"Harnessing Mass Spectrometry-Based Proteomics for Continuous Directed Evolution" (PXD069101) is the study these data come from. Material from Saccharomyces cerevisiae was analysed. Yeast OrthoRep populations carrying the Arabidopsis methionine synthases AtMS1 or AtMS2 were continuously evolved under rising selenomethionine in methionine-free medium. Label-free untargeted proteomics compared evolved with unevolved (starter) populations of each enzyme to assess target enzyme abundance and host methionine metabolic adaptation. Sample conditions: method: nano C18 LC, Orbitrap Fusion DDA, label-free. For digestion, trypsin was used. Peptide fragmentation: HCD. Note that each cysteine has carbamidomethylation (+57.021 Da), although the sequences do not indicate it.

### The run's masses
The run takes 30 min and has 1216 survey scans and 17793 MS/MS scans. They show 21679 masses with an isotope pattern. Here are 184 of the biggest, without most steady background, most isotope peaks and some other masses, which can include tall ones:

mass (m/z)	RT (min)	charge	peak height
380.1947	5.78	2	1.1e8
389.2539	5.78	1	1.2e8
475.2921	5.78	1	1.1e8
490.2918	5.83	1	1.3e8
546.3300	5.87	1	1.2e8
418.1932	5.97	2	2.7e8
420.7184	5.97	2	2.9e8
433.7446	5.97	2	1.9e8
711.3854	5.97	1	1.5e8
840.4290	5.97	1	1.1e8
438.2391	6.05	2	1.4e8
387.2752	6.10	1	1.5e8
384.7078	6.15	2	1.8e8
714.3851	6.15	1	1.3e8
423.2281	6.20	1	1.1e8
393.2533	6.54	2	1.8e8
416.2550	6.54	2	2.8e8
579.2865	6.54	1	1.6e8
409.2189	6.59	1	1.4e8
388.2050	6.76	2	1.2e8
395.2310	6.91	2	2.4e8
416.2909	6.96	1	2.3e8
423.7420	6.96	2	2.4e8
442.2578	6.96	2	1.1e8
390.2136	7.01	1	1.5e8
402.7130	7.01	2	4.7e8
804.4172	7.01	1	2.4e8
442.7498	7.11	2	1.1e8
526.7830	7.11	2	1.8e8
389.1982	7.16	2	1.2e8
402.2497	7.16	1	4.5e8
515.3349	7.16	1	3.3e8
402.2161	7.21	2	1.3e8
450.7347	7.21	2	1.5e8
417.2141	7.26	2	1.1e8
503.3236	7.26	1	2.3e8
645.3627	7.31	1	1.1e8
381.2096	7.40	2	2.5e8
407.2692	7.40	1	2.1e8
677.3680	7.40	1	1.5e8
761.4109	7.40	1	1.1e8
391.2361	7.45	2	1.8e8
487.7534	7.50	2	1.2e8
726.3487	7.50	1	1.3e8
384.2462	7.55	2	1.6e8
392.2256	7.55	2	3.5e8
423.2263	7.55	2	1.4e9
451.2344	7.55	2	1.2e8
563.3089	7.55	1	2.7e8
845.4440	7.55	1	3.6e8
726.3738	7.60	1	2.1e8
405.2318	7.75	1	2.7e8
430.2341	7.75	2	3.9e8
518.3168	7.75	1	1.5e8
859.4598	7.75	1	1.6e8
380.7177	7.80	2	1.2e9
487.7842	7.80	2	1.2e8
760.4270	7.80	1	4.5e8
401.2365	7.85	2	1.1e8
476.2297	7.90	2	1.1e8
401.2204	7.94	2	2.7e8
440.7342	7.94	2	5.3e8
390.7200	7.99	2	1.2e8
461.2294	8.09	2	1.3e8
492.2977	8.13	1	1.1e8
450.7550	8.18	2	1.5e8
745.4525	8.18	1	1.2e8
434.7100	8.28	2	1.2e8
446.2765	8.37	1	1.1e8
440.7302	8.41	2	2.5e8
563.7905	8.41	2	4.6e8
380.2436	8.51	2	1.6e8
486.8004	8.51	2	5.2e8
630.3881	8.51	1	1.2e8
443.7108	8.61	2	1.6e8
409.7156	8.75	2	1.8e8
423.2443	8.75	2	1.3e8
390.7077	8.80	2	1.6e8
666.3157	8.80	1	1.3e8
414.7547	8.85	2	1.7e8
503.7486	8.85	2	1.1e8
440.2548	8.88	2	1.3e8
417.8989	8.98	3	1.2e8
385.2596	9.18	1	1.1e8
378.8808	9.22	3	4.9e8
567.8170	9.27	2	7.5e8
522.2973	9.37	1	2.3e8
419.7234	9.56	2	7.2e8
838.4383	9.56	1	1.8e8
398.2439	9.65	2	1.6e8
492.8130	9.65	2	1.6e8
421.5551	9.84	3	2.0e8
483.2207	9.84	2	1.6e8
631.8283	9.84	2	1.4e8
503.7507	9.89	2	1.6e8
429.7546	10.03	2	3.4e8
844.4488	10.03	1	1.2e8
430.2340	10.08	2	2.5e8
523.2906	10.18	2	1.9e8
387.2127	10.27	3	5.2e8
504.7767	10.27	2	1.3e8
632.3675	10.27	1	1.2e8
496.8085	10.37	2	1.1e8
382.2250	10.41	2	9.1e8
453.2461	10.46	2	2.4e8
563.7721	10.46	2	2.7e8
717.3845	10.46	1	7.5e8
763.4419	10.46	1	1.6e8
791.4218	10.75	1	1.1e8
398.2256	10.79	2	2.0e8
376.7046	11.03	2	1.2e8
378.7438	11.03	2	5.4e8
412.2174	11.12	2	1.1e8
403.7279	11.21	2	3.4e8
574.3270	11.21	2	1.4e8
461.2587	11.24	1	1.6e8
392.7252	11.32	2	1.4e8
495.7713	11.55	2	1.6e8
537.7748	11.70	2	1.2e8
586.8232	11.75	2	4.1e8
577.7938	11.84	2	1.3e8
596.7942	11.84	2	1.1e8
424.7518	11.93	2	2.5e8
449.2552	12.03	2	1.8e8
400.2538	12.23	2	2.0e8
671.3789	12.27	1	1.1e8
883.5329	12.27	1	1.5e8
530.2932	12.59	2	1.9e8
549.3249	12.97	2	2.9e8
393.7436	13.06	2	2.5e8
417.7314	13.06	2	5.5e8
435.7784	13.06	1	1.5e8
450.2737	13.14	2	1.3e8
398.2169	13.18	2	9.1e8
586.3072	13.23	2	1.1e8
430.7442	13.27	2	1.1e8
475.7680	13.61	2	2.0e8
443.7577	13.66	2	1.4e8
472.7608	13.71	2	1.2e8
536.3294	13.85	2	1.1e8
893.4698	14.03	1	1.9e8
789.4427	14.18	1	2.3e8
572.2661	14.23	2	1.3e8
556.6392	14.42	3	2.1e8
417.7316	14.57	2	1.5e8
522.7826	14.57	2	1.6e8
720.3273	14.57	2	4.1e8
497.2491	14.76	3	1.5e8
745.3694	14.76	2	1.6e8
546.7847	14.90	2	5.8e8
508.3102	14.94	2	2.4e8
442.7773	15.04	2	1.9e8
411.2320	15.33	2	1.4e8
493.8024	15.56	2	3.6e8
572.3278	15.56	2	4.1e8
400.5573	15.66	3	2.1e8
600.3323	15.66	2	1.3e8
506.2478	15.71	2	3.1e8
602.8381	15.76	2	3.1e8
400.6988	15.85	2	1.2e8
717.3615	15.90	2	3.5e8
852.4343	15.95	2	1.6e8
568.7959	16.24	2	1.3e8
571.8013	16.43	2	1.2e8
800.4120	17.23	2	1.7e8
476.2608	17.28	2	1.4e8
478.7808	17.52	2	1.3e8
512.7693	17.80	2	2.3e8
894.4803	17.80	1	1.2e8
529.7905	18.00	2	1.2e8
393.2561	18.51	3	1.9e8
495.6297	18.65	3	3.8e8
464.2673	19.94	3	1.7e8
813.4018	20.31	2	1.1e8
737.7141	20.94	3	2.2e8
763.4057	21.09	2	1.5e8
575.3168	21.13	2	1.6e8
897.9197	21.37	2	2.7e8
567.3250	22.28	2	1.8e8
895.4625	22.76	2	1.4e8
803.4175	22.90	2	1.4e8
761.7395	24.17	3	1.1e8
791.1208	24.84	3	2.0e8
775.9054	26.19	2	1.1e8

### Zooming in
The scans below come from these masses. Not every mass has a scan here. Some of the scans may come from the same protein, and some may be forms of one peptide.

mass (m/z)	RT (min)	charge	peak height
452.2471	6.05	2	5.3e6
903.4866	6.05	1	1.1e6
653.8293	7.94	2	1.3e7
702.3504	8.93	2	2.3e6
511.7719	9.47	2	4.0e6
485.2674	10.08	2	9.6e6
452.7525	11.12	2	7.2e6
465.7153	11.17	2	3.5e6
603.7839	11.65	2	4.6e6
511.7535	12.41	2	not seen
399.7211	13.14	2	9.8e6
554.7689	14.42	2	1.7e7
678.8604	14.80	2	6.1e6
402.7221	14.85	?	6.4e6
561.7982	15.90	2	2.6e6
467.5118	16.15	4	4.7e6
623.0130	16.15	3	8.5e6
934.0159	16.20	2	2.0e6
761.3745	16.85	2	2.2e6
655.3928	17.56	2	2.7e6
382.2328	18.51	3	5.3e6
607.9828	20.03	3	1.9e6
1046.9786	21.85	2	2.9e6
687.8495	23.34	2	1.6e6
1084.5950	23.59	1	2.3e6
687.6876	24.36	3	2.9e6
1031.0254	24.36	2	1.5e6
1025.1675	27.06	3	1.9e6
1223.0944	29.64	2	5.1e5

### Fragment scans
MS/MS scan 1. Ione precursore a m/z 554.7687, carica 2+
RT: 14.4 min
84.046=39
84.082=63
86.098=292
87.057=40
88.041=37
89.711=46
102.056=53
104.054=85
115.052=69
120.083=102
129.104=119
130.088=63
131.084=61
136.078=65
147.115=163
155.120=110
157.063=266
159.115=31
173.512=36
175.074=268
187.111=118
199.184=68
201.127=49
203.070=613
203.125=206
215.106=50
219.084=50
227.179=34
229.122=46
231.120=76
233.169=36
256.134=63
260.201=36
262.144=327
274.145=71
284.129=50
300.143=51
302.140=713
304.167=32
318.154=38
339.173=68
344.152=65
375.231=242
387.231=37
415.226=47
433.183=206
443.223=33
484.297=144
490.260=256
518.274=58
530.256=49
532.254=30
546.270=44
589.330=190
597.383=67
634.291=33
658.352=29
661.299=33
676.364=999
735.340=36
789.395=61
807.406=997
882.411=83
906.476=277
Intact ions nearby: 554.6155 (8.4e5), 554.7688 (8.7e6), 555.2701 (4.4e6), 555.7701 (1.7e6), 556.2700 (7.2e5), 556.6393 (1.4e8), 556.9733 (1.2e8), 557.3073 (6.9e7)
Peptide: SDVMSVDIDK
Conf.: 0.99
Other contenders: n/a
Peak identities:
84.082 → immonium K-NH3
86.098 → immonium L/I
88.041 → immonium D
104.054 → immonium M
129.104 → y1-H2O
130.088 → y1-NH3
147.115 → y1
159.115 → internal SV-CO
175.074 → a2
187.111 → internal SV
201.127 → internal DI-CO
203.070 → b2
203.125 → internal VM-CO
215.106 → internal DV
219.084 → internal MS
229.122 → internal DI
231.120 → internal VM
262.144 → y2
274.145 → a3
284.129 → b3-H2O
300.143 → internal VMS-H2O
302.140 → b3
318.154 → internal VMS
344.152 → internal DID
375.231 → y3
415.226 → internal SVDI
433.183 → b4
443.223 → internal VDID
490.260 → y4
589.330 → y5
658.352 → y6-H2O
676.364 → y6
789.395 → y7-H2O
807.406 → y7
906.476 → y8

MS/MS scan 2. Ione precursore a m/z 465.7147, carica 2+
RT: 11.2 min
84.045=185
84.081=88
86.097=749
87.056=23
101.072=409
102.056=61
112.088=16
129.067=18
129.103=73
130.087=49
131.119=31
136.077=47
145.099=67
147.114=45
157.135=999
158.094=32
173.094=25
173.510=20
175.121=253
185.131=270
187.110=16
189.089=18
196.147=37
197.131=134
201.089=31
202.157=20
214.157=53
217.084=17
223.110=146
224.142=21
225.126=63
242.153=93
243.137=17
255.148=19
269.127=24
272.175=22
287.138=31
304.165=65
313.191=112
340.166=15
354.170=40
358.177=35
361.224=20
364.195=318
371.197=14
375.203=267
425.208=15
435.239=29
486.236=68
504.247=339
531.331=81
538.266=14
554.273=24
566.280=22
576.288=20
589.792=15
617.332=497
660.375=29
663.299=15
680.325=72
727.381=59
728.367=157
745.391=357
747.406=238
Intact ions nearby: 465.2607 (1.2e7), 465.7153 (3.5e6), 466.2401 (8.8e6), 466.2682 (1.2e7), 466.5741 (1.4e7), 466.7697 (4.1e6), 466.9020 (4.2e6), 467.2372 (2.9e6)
Peptide: SYNMYPR
Conf.: 0.85
Other contenders: n/a
Peak identities:
87.056 → immonium N
112.088 → immonium R-NH3
136.077 → immonium Y
158.094 → y1-NH3
175.121 → y1
223.110 → a2
255.148 → y2-NH3
272.175 → y2
435.239 → y3
566.280 → y4
663.299 → y5-NH3
680.325 → y5

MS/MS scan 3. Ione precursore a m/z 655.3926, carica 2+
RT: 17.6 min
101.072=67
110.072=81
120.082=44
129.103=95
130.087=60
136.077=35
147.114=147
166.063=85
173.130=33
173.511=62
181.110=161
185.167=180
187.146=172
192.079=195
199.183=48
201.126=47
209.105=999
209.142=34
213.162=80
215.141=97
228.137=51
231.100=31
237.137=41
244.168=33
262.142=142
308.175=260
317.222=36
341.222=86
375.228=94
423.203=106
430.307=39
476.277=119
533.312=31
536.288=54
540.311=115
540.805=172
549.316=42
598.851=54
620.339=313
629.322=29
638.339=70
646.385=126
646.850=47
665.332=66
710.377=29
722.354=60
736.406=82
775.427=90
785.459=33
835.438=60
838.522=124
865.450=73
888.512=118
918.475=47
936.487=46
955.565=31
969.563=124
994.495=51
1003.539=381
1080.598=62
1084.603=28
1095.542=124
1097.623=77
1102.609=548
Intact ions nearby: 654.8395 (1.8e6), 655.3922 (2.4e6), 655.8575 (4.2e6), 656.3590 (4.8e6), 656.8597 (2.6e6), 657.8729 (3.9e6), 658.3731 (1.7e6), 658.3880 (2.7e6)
Peptide: IVQMGTHILGIK
Conf.: 0.99
Other contenders: n/a
Peak identities:
101.072 → immonium Q
110.072 → immonium H
129.103 → y1-H2O
130.087 → y1-NH3
147.114 → y1
185.167 → a2
213.162 → b2
317.222 → y3
341.222 → b3
430.307 → y4
476.277 → y9-H2O 2+
540.311 → y10-H2O 2+
540.805 → y10-NH3 2+
549.316 → y10 2+
598.851 → y11 2+
646.385 → parent-H2O 2+
838.522 → y8
969.563 → y9
1080.598 → y10-NH3
1097.623 → y10
Likely co-fragmented peptide: AHVDLEGLTLDK, 2+, precursor 655.86. Ions: b2 209.105, y2 262.142, b3 308.175, y3 375.228, b4 423.203, b5 536.288, b6 665.332, b7 722.354, y7 775.427, b8 835.438, y8 888.512, b9 936.487, y9 1003.539, y10 1102.609

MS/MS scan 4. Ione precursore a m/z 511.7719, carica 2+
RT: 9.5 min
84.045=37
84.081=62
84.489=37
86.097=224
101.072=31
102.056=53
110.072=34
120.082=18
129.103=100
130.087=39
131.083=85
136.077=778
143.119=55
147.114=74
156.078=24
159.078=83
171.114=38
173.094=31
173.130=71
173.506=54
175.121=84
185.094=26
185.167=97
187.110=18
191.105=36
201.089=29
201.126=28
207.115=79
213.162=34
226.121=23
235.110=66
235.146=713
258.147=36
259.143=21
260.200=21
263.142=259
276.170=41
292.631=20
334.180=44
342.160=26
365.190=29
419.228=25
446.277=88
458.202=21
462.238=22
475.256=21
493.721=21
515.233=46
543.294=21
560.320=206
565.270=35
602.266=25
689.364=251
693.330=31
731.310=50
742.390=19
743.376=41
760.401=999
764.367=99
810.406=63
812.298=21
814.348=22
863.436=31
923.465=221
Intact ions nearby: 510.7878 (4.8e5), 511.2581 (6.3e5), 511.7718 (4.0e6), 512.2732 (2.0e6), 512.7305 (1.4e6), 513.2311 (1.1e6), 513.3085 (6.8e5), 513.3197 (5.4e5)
Peptide: VYAENGITR
Conf.: 0.99
Other contenders: n/a
Peak identities:
84.045 → immonium E-H2O
86.097 → immonium L/I
102.056 → immonium E
136.077 → immonium Y
143.119 → internal GI-CO
171.114 → internal GI
173.094 → internal AE-CO
175.121 → y1
201.089 → internal AE
207.115 → internal YA-CO
235.110 → internal YA
235.146 → a2
259.143 → y2-NH3
263.142 → b2
276.170 → y2
334.180 → b3
446.277 → y4
462.238 → y8 2+
543.294 → y5-NH3
560.320 → y5
689.364 → y6
742.390 → y7-H2O
743.376 → y7-NH3
760.401 → y7
923.465 → y8

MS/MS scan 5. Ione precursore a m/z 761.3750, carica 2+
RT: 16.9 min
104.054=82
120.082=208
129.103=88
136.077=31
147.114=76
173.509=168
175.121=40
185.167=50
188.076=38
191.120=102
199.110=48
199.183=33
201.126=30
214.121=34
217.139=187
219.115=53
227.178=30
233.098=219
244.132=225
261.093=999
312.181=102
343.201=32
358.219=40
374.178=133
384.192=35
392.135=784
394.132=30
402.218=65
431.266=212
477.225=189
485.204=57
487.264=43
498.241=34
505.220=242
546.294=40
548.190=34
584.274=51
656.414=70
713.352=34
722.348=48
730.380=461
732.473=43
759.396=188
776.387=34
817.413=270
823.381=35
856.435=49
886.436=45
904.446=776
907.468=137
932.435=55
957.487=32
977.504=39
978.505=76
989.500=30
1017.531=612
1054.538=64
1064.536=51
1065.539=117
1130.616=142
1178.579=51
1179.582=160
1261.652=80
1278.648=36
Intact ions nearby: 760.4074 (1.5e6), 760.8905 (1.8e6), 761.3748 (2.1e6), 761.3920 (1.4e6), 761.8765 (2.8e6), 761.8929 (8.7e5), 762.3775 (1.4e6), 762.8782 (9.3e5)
Peptide: MEMIISSPSDGQVK
Conf.: 0.99
Other contenders: n/a
Peak identities:
104.054 → immonium M
129.103 → y1-H2O
147.114 → y1
199.183 → internal II-CO
201.126 → internal IS
227.178 → internal II
233.098 → a2
261.093 → b2
358.219 → internal MII
374.178 → internal EMI
392.135 → b3
431.266 → y4
477.225 → a4
485.204 → internal PSDGQ
487.264 → internal EMII
505.220 → b4
546.294 → y5
584.274 → internal PSDGQV
713.352 → y7-NH3
730.380 → y7
817.413 → y8
886.436 → y9-H2O
904.446 → y9
1017.531 → y10
1130.616 → y11
1261.652 → y12

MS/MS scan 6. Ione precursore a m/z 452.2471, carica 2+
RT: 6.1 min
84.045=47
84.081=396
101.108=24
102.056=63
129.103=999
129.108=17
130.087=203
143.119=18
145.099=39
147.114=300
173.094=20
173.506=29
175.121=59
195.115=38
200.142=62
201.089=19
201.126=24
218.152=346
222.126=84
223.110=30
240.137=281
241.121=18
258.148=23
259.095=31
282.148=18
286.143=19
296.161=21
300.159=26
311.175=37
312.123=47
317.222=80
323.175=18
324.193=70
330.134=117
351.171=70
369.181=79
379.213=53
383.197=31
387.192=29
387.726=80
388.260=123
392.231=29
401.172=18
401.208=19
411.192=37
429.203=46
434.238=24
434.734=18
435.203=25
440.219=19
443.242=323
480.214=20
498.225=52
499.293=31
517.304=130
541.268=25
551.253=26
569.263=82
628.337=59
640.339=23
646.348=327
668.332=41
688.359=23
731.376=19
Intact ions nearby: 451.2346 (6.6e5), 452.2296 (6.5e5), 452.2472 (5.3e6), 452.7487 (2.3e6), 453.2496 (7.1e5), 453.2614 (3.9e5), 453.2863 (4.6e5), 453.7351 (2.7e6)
Peptide: EKEEAVAK
Conf.: 0.99
Other contenders: n/a
Peak identities:
84.045 → immonium E-H2O
84.081 → immonium K-NH3
101.108 → immonium K
102.056 → a1
129.103 → y1-H2O
130.087 → y1-NH3
147.114 → y1
173.094 → internal EA-CO
200.142 → y2-H2O
201.089 → internal EA
201.126 → y2-NH3
218.152 → y2
240.137 → b2-H2O
241.121 → b2-NH3
258.148 → b2
259.095 → internal EE
282.148 → internal EAV-H2O
300.159 → internal EAV
312.123 → internal EEA-H2O
317.222 → y3
330.134 → internal EEA
369.181 → b3-H2O
379.213 → y7-NH3 2+
387.192 → b3
387.726 → y7 2+
388.260 → y4
429.203 → internal EEAV
443.242 → parent-H2O 2+
498.225 → b4-H2O
499.293 → y5-H2O
517.304 → y5
569.263 → b5-H2O
628.337 → y6-H2O
646.348 → y6
668.332 → b6-H2O

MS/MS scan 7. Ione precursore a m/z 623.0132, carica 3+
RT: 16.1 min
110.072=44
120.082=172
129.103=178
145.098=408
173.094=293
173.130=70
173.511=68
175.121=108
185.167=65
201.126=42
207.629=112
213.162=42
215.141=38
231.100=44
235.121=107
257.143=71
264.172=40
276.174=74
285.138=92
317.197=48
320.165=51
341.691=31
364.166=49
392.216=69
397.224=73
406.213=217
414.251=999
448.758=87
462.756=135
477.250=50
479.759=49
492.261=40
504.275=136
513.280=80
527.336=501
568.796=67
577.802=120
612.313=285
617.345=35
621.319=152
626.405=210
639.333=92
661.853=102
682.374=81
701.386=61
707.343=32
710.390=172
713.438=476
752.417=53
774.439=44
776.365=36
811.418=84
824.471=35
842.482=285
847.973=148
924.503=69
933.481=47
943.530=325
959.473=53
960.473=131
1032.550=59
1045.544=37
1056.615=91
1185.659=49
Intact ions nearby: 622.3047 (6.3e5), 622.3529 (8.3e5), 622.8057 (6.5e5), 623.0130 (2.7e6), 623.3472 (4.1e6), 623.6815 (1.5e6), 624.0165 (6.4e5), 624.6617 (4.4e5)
Peptide: TAFKPHELTESVLPAAR
Conf.: 0.99
Other contenders: n/a
Peak identities:
110.072 → immonium H
120.082 → immonium F
145.098 → a2
173.094 → b2
175.121 → y1
185.167 → internal VL-CO
207.629 → y4 2+
213.162 → internal VL
215.141 → internal LT
231.100 → internal TE
235.121 → internal PH
264.172 → y5 2+
276.174 → internal FK
317.197 → y3
320.165 → b3
341.691 → b6 2+
364.166 → internal PHE
397.224 → y4-NH3
406.213 → b7 2+
414.251 → y4
462.756 → b8 2+
477.250 → internal PHEL
492.261 → internal KPHE
504.275 → b9-H2O 2+
513.280 → b9 2+
527.336 → y5
568.796 → b10-H2O 2+
577.802 → b10 2+
612.313 → b11-H2O 2+
621.319 → b11 2+
626.405 → y6
682.374 → b6
701.386 → y13-H2O 2+
707.343 → internal PHELTE
710.390 → y13 2+
713.438 → y7
774.439 → y14 2+
811.418 → b7
824.471 → y8-H2O
842.482 → y8
847.973 → y15 2+
924.503 → b8
943.530 → y9
1056.615 → y10
1185.659 → y11

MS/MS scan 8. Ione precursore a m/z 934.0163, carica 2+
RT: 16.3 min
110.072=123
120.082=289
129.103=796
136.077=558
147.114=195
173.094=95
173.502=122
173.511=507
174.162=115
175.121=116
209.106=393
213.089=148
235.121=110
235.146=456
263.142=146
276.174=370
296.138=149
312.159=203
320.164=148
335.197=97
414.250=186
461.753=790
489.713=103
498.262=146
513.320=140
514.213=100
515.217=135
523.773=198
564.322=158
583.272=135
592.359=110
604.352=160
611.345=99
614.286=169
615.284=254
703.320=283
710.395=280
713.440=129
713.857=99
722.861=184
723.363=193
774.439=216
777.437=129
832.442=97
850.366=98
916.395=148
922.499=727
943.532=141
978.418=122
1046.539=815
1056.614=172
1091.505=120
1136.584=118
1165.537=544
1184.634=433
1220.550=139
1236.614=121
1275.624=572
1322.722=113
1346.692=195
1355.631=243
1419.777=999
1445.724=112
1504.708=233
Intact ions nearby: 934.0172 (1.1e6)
Same neutral mass as scan 7, at another charge and at about the same time. Shared peaks include that scan's b3, y1, y4, y7, y9, y10, y13 2+ and y14 2+.
Peptide: TAFKPHELTESVLPAAR
Conf.: 0.99
Other contenders: n/a
Peak identities:
110.072 → immonium H
120.082 → immonium F
173.094 → b2
175.121 → y1
320.164 → b3
414.250 → y4
710.395 → y13 2+
713.440 → y7
774.439 → y14 2+
943.532 → y9
1056.614 → y10
1136.584 → b10-H2O
1322.722 → y12
1419.777 → y13

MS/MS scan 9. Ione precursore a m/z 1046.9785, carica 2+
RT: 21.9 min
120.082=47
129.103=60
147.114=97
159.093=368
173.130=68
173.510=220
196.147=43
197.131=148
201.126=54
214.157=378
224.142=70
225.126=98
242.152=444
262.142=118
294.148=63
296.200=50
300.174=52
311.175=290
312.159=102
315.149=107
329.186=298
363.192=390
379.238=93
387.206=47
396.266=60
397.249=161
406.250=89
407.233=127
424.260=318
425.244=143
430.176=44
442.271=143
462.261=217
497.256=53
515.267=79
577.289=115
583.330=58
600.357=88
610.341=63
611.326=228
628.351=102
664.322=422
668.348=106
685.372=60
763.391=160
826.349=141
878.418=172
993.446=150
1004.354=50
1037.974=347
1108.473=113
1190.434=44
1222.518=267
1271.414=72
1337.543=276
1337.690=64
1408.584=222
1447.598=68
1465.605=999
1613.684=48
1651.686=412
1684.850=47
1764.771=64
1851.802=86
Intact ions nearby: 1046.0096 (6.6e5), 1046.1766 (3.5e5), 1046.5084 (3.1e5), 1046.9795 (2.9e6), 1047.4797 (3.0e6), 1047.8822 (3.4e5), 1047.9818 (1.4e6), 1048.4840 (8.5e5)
Peptide: QLSLWGADNDDDVSDVTDK
Conf.: 0.99
Other contenders: n/a
Peak identities:
129.103 → y1-H2O
147.114 → y1
159.093 → immonium W
173.130 → internal LS-CO
201.126 → internal LS
214.157 → a2
224.142 → b2-H2O
225.126 → b2-NH3
242.152 → b2
262.142 → y2
300.174 → internal LW
311.175 → b3-H2O
312.159 → b3-NH3
315.149 → internal WGA
329.186 → b3
363.192 → y3
387.206 → internal SLW
424.260 → b4-H2O
425.244 → b4-NH3
430.176 → internal WGAD
442.271 → b4
462.261 → y4
577.289 → y5
600.357 → a5
610.341 → b5-H2O
611.326 → b5-NH3
628.351 → b5
664.322 → y6
668.348 → b6-NH3
685.372 → b6
763.391 → y7
826.349 → y15 2+
878.418 → y8
993.446 → y9
1037.974 → parent-H2O 2+
1108.473 → y10
1222.518 → y11
1337.543 → y12
1408.584 → y13
1447.598 → y14-H2O
1465.605 → y14
1613.684 → b15-H2O
1651.686 → y15
1764.771 → y16
1851.802 → y17

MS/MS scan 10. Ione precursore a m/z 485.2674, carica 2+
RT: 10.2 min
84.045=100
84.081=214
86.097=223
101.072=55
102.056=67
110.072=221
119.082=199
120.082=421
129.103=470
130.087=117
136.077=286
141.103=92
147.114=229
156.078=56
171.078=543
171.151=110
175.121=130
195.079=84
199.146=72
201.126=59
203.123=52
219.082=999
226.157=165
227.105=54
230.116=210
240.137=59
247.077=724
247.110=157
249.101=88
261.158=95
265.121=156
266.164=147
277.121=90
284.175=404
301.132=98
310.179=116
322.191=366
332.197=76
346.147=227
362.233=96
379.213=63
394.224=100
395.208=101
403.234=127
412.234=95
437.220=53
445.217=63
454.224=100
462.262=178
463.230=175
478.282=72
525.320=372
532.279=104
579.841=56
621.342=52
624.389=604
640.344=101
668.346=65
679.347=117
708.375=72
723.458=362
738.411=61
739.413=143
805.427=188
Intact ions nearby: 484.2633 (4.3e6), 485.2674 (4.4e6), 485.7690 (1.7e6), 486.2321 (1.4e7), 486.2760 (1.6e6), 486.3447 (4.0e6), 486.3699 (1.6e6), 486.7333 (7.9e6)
Peptide: DMVVLQHK
Conf.: 0.99
Other contenders: n/a
Peak identities:
84.045 → immonium Q-NH3
84.081 → immonium K-NH3
86.097 → immonium L/I
101.072 → immonium Q
110.072 → immonium H
129.103 → y1-H2O
130.087 → y1-NH3
147.114 → y1
171.151 → internal VV-CO
199.146 → internal VV
219.082 → a2
247.077 → b2
266.164 → y2-H2O
284.175 → y2
346.147 → b3
362.233 → y6 2+
379.213 → internal LQH
394.224 → y3-H2O
395.208 → y3-NH3
412.234 → y3
445.217 → b4
478.282 → internal VLQH
525.320 → y4
624.389 → y5
668.346 → b6-H2O
723.458 → y6

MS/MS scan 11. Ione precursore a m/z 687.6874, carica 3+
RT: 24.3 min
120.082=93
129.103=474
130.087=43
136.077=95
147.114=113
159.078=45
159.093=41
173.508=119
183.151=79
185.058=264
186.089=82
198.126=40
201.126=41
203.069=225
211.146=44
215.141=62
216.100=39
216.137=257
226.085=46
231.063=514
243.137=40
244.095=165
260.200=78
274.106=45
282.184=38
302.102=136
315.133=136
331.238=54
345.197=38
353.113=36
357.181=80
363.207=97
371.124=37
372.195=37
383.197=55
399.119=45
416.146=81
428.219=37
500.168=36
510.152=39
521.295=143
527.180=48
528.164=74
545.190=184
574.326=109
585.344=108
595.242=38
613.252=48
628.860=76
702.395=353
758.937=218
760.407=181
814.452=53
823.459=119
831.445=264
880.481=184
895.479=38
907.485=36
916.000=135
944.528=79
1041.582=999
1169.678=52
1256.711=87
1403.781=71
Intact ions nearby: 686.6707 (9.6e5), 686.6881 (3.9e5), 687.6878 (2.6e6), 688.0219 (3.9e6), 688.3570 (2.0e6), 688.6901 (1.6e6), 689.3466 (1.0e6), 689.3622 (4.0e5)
Peptide: DDANEIFSKPIAWNEALK
Conf.: 0.99
Other contenders: n/a
Peak identities:
120.082 → immonium F
129.103 → y1-H2O
130.087 → y1-NH3
147.114 → y1
159.093 → immonium W
183.151 → internal PI-CO
186.089 → internal AN
198.126 → internal SK-H2O
203.069 → a2
211.146 → internal PI
215.141 → internal EI-CO
216.100 → internal NE-CO
216.137 → internal SK
226.085 → internal NE-H2O
231.063 → b2
243.137 → internal EI
244.095 → internal NE
260.200 → y2
274.106 → a3
282.184 → internal PIA
302.102 → b3
315.133 → internal ANE
331.238 → y3
345.197 → internal FSK-H2O
357.181 → internal NEI
363.207 → internal FSK
372.195 → y6-NH3 2+
399.119 → b4-NH3
416.146 → b4
428.219 → internal ANEI
521.295 → y9 2+
527.180 → b5-H2O
528.164 → b5-NH3
545.190 → b5
574.326 → y5
585.344 → y10 2+
628.860 → y11 2+
702.395 → y12 2+
758.937 → y13 2+
760.407 → y6
814.452 → y14-H2O 2+
823.459 → y14 2+
831.445 → y7
880.481 → y15 2+
907.485 → y16-NH3 2+
916.000 → y16 2+
944.528 → y8
1041.582 → y9
1169.678 → y10
1256.711 → y11
1403.781 → y12

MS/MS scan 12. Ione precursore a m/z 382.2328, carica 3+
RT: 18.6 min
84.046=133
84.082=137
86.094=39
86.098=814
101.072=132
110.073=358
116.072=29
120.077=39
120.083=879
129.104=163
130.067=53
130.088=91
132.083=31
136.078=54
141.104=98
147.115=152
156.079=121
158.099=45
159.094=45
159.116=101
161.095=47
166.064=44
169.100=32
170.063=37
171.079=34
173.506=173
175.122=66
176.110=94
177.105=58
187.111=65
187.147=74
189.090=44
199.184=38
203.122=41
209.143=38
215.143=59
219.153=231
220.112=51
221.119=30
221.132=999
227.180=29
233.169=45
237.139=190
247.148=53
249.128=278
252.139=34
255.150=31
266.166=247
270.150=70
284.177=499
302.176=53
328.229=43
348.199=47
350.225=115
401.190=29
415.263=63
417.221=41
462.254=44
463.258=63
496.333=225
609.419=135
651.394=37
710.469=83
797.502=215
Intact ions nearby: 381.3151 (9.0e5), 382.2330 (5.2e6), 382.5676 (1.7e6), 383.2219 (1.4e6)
Peptide: TFVSTLLVHK
Conf.: 0.99
Other contenders: n/a
Peak identities:
84.082 → immonium K-NH3
86.098 → immonium L/I
110.073 → immonium H
120.083 → immonium F
129.104 → y1-H2O
130.088 → y1-NH3
147.115 → y1
159.116 → internal VS-CO
161.095 → internal ST-CO
169.100 → internal VS-H2O
171.079 → internal ST-H2O
187.111 → internal VS
187.147 → internal TL-CO
189.090 → internal ST
199.184 → internal LL-CO
209.143 → internal VH-CO
215.143 → internal TL
219.153 → internal FV-CO
221.132 → a2
227.180 → internal LL
237.139 → internal VH
247.148 → internal FV
249.128 → b2
266.166 → y2-H2O
284.177 → y2
302.176 → internal STL
328.229 → internal TLL
348.199 → b3
350.225 → internal LVH
415.263 → internal STLL
417.221 → b4-H2O
496.333 → y4
609.419 → y5
710.469 → y6
797.502 → y7

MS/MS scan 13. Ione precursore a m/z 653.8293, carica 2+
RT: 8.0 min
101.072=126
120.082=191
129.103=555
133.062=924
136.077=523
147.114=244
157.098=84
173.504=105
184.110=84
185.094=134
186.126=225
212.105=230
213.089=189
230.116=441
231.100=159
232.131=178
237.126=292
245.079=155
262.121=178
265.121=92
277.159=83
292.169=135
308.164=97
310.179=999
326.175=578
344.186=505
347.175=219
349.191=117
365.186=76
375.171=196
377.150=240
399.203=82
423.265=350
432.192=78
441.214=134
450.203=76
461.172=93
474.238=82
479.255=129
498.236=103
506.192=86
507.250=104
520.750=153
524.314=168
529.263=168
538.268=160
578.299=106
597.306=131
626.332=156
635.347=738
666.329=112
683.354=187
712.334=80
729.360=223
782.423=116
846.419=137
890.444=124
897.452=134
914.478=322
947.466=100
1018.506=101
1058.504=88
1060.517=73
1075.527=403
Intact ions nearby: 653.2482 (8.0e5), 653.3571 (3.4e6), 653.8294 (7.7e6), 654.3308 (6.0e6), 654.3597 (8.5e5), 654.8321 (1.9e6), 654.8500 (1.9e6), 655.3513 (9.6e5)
Peptide: GATYGKPTNQGVN
Conf.: 0.99
Other contenders: n/a
Peak identities:
101.072 → a2
133.062 → y1
136.077 → immonium Y
212.105 → b3-H2O
230.116 → b3
232.131 → y2
349.191 → internal YGK
375.171 → b4-H2O
399.203 → y4-H2O
432.192 → b5-H2O
441.214 → internal PTNQ
450.203 → b5
498.236 → internal PTNQG
529.263 → b11-H2O 2+
538.268 → b11 2+
578.299 → b6
597.306 → internal PTNQGV
712.334 → y7-NH3
729.360 → y7
890.444 → b9
897.452 → y9-NH3
914.478 → y9
1018.506 → b10
1058.504 → b11-NH3
1060.517 → y10-NH3
1075.527 → b11

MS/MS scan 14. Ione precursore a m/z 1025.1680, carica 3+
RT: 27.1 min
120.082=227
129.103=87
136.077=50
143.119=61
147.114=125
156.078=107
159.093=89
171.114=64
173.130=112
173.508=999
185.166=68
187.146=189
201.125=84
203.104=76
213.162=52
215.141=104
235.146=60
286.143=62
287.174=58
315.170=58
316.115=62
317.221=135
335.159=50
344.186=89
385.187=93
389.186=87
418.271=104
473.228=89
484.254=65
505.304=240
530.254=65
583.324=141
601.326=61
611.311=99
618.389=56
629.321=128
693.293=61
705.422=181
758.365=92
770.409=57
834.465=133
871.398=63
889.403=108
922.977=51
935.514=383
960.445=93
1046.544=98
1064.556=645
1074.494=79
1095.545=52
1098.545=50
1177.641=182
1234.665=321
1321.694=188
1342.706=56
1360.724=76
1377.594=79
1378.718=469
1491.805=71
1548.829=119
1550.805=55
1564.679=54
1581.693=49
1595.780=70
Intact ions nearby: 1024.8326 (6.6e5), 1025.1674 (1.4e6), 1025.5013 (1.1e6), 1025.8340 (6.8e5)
Peptide: no peptide assigned

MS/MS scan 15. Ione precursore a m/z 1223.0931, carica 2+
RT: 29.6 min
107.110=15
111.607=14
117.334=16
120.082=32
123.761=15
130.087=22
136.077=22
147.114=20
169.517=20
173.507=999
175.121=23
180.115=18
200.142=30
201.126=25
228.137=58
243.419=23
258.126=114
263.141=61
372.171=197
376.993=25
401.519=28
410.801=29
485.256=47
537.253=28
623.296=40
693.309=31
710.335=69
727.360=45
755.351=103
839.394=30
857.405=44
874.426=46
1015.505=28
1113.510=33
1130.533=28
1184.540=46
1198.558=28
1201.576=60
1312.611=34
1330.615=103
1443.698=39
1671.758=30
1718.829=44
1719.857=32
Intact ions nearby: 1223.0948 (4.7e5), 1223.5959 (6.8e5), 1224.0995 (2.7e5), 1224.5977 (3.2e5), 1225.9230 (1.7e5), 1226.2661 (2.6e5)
Peptide: AWNLNQFQIEADFIGHNSNIN
Conf.: 0.99
Other contenders: n/a
Peak identities:
120.082 → immonium F
228.137 → y2-H2O
258.126 → b2
372.171 → b3
485.256 → b4
710.335 → b6-NH3
727.360 → b6
755.351 → y7
857.405 → b7-NH3
874.426 → b7
1015.505 → y9
1113.510 → y10-NH3
1130.533 → y10
1184.540 → y11-NH3
1201.576 → y11
1312.611 → y12-H2O
1330.615 → y12
1443.698 → y13
1718.829 → y15

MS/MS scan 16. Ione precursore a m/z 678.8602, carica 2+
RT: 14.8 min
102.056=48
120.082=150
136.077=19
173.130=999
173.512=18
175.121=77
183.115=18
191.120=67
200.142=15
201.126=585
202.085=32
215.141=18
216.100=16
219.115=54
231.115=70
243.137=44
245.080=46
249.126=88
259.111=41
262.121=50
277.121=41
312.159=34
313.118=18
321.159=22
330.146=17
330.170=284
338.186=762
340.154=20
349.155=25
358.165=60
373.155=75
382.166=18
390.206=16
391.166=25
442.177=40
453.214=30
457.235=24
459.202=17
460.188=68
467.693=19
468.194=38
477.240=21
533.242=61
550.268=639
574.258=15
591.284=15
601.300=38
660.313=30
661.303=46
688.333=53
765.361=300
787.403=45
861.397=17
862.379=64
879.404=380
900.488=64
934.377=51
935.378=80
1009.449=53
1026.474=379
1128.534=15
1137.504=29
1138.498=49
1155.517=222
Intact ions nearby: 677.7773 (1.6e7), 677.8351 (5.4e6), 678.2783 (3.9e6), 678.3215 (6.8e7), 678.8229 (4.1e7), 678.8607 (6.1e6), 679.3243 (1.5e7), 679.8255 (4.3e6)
Peptide: EDLVIVSPNNEK
Conf.: 0.90
Other contenders: n/a
Peak identities:
102.056 → a1
245.080 → b2
330.170 → a3
340.154 → b3-H2O
358.165 → b3
390.206 → y3
457.235 → b4
601.300 → y5
688.333 → y6
787.403 → y7
900.488 → y8

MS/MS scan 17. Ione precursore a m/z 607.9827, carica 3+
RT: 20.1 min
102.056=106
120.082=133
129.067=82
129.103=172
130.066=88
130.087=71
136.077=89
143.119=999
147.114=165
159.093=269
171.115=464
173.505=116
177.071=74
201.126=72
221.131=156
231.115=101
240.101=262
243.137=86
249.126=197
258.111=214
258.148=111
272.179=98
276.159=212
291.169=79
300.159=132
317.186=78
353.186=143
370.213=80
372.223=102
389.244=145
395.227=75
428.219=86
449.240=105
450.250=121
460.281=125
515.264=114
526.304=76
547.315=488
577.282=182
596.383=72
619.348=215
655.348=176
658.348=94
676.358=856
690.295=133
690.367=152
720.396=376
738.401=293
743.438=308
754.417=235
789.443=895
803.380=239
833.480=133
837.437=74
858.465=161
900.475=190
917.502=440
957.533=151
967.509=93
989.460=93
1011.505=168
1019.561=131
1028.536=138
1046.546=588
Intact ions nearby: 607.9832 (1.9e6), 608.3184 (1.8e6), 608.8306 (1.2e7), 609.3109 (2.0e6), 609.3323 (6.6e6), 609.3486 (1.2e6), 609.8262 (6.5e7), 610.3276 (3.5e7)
Peptide: KQDGCTIWLTGLSASGK
Conf.: 0.99
Other contenders: n/a
Peak identities:
120.082 → b2-H2O 2+
129.103 → y1-H2O
130.087 → y1-NH3
147.114 → y1
159.093 → immonium W
291.169 → y3
449.240 → y5
619.348 → y7
690.295 → b6
720.396 → y8
803.380 → b7
833.480 → y9
989.460 → b8
1019.561 → y10

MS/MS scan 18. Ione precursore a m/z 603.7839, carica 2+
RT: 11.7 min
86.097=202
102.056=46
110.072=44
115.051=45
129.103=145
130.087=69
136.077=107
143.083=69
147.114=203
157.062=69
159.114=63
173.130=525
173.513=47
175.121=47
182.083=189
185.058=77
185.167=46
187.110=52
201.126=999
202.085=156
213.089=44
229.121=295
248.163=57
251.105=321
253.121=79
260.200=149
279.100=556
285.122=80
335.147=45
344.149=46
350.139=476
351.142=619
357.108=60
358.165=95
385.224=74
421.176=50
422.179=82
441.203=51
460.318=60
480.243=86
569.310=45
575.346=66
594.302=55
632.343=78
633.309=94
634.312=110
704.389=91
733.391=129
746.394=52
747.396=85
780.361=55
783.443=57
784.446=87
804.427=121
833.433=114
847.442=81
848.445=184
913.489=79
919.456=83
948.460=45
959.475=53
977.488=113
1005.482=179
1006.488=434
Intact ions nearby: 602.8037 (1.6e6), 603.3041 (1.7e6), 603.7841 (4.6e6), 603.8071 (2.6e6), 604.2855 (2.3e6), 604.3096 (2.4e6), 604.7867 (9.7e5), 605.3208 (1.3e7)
Peptide: SNGDEEDSILK
Conf.: 0.99
Other contenders: n/a
Peak identities:
86.097 → immonium L/I
102.056 → immonium E
129.103 → y1-H2O
130.087 → y1-NH3
147.114 → y1
185.058 → b2-NH3
202.085 → b2
260.200 → y2
357.108 → b4-NH3
460.318 → y4
575.346 → y5
704.389 → y6
833.433 → y7
948.460 → y8
1005.482 → y9

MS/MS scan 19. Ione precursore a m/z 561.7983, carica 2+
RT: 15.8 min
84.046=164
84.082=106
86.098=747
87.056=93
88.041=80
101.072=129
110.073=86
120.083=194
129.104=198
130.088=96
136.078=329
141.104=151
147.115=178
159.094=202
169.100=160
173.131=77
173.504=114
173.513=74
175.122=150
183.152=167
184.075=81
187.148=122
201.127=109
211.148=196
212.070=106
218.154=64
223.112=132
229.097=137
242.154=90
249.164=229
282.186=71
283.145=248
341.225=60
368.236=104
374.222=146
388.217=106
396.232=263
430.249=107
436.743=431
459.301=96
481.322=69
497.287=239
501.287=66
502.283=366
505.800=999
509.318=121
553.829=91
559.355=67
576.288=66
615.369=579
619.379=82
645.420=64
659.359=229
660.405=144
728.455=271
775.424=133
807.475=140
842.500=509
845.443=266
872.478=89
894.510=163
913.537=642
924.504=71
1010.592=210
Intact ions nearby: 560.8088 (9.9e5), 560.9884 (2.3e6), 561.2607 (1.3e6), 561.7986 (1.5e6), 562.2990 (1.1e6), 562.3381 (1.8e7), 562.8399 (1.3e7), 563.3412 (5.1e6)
Peptide: NNSFTVEALK
Conf.: 0.98
Other contenders: n/a
Peak identities:
84.046 → immonium E-H2O
84.082 → immonium K-NH3
86.098 → immonium L/I
87.056 → a1
120.083 → immonium F
129.104 → y1-H2O
130.088 → y1-NH3
147.115 → y1
212.070 → b2-NH3
229.097 → b2
559.355 → y5
660.405 → y6
807.475 → y7
894.510 → y8

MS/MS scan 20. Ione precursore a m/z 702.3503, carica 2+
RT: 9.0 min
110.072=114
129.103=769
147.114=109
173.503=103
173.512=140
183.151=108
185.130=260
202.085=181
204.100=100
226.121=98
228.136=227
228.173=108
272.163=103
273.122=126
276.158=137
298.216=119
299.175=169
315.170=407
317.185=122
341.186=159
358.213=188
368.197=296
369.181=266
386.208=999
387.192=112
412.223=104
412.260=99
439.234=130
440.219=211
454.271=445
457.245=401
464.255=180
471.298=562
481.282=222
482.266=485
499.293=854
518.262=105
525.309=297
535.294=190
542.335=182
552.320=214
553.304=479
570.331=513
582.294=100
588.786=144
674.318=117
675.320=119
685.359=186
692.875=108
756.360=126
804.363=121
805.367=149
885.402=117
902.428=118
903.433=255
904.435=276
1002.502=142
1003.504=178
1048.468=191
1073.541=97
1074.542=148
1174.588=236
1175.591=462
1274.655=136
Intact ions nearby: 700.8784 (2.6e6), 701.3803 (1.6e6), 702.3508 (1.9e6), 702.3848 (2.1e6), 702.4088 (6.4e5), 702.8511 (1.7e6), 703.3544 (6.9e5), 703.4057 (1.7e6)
Peptide: INKYESSPSHIE
Conf.: 0.80
Other contenders: n/a
Peak identities:
110.072 → immonium H
228.136 → b2
582.294 → y5
588.786 → y10 2+
756.360 → y7
885.402 → y8
902.428 → b8-NH3
1048.468 → y9

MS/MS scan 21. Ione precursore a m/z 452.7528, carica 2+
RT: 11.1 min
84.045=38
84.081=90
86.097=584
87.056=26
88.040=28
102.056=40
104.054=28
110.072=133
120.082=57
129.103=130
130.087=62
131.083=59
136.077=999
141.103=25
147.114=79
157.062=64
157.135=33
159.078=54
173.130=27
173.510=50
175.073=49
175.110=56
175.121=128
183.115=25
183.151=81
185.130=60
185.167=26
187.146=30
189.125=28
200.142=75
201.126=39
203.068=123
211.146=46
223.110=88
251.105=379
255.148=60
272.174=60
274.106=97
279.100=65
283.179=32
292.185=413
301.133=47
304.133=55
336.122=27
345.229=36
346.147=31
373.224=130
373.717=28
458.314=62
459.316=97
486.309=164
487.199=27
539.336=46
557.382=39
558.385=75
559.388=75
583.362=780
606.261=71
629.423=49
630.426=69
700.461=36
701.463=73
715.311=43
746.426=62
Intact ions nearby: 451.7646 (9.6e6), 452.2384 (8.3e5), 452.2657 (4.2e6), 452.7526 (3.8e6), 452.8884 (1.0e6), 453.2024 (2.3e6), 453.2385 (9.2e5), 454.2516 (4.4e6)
Peptide: ASYPLTPR
Conf.: 0.99
Other contenders: n/a
Peak identities:
86.097 → immonium L/I
131.083 → a2
136.077 → immonium Y
159.078 → b2
175.121 → y1
183.151 → internal PL-CO
211.146 → internal PL
223.110 → internal SY-CO
251.105 → internal SY
255.148 → y2-NH3
272.174 → y2
283.179 → y5-H2O 2+
292.185 → y5 2+
304.133 → b3-H2O
373.224 → y3
373.717 → y6 2+
486.309 → y4
583.362 → y5
746.426 → y6
Likely co-fragmented peptide: SDAAVIAVR, 2+, precursor 451.26. Ions: b2 203.068, b3 274.106, y3 345.229, y4 458.314, y5 557.382

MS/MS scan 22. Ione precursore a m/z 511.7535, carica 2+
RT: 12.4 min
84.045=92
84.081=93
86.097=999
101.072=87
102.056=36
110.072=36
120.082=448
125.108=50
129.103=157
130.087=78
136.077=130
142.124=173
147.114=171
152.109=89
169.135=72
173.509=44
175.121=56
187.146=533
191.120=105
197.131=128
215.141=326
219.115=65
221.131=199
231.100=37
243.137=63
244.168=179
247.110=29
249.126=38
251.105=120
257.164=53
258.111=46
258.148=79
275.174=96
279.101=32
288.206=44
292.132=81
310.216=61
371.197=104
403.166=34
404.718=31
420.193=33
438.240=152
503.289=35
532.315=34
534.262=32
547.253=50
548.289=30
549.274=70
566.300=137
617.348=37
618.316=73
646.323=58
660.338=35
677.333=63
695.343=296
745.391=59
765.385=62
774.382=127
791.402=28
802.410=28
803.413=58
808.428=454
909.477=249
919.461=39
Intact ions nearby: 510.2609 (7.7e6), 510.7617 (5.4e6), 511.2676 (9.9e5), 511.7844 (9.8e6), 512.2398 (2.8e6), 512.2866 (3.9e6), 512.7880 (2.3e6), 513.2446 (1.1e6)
Peptide: TFNIENER
Conf.: 0.55
Other contenders: n/a
Peak identities:
84.045 → immonium E-H2O
86.097 → immonium L/I
102.056 → immonium E
120.082 → immonium F
175.121 → y1
221.131 → a2
249.126 → b2
547.253 → y4
660.338 → y5
774.382 → y6

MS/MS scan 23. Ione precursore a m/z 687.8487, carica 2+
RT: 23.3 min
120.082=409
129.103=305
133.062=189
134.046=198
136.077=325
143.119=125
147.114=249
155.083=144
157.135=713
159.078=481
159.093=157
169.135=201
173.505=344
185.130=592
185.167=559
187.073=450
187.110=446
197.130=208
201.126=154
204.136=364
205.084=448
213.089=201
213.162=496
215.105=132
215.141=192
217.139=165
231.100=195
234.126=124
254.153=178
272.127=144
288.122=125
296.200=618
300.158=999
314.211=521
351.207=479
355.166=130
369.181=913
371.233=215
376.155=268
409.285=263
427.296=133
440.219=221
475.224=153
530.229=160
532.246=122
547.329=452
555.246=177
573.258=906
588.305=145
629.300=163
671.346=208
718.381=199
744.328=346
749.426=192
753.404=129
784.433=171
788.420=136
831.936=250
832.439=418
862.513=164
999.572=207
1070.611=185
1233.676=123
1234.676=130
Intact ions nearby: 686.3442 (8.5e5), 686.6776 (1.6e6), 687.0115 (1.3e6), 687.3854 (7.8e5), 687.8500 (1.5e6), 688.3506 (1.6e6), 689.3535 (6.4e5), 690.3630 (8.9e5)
Peptide: VITLPDYPGVDAD
Conf.: 0.99
Other contenders: n/a
Peak identities:
134.046 → y1
136.077 → immonium Y
185.167 → a2
187.073 → y2-H2O
205.084 → y2
213.162 → b2
254.153 → internal PGV
272.127 → internal GVD
296.200 → b3-H2O
314.211 → b3
369.181 → internal PGVD
376.155 → internal PDY
409.285 → b4-H2O
427.296 → b4
440.219 → internal PGVDA
530.229 → internal PDYPG
555.246 → y6-H2O
573.258 → y6
629.300 → internal PDYPGV
784.433 → b7-H2O

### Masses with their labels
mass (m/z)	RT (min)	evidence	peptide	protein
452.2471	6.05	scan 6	EKEEAVAK	RPL17A (or a close relative)
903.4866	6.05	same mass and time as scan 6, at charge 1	EKEEAVAK	RPL17A (or a close relative)
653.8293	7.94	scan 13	GATYGKPTNQGVN	RPL15A (or a close relative)
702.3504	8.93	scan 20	INKYESSPSHIE (uncertain)	RPL17A (or a close relative), if the peptide is right
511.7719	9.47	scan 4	VYAENGITR	ZWF1
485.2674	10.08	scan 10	DMVVLQHK	LYS9
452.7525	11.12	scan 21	ASYPLTPR	MAP1
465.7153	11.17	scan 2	SYNMYPR	PYC1 (or a close relative)
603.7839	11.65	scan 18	SNGDEEDSILK	WTM1
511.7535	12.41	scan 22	TFNIENER (uncertain)	ZWF1, if the peptide is right
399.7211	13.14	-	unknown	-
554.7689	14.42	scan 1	SDVMSVDIDK	ASC1
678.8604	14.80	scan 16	EDLVIVSPNNEK	HRI1
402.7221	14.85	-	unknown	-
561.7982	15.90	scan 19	NNSFTVEALK	GSY2
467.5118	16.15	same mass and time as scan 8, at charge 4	TAFKPHELTESVLPAAR	QCR2
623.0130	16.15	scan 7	TAFKPHELTESVLPAAR	QCR2
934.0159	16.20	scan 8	TAFKPHELTESVLPAAR	QCR2
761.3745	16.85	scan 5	MEMIISSPSDGQVK	PYC1
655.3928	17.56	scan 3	IVQMGTHILGIK	PYC1 (or a close relative)
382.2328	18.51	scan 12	TFVSTLLVHK	BIO4
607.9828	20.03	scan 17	KQDGCTIWLTGLSASGK	MET14
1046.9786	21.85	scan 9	QLSLWGADNDDDVSDVTDK	LSP1
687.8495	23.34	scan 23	VITLPDYPGVDAD	HSP26
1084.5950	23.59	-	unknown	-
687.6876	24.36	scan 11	DDANEIFSKPIAWNEALK	LYS9
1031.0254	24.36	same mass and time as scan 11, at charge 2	DDANEIFSKPIAWNEALK	LYS9
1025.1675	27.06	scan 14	unknown	-
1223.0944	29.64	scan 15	AWNLNQFQIEADFIGHNSNIN	ASC1

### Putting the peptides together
- Scans 1 and 15: 2 peptides of Small ribosomal subunit protein RACK1 (ASC1, P38011). These scans cover residues 108-117 and 180-200 of its 319 residues.
- Scans 2, 3 and 5: 3 peptides of Pyruvate carboxylase 1 (PYC1, P11154). These scans cover residues 723-734, 999-1005 and 1136-1149 of its 1178 residues. 2 of the peptides could also come from a close relative.
- Scans 10 and 11: 2 peptides of Saccharopine dehydrogenase [NADP(+), L-glutamate-forming] (LYS9, P38999). These scans cover residues 265-282 and 355-362 of its 446 residues.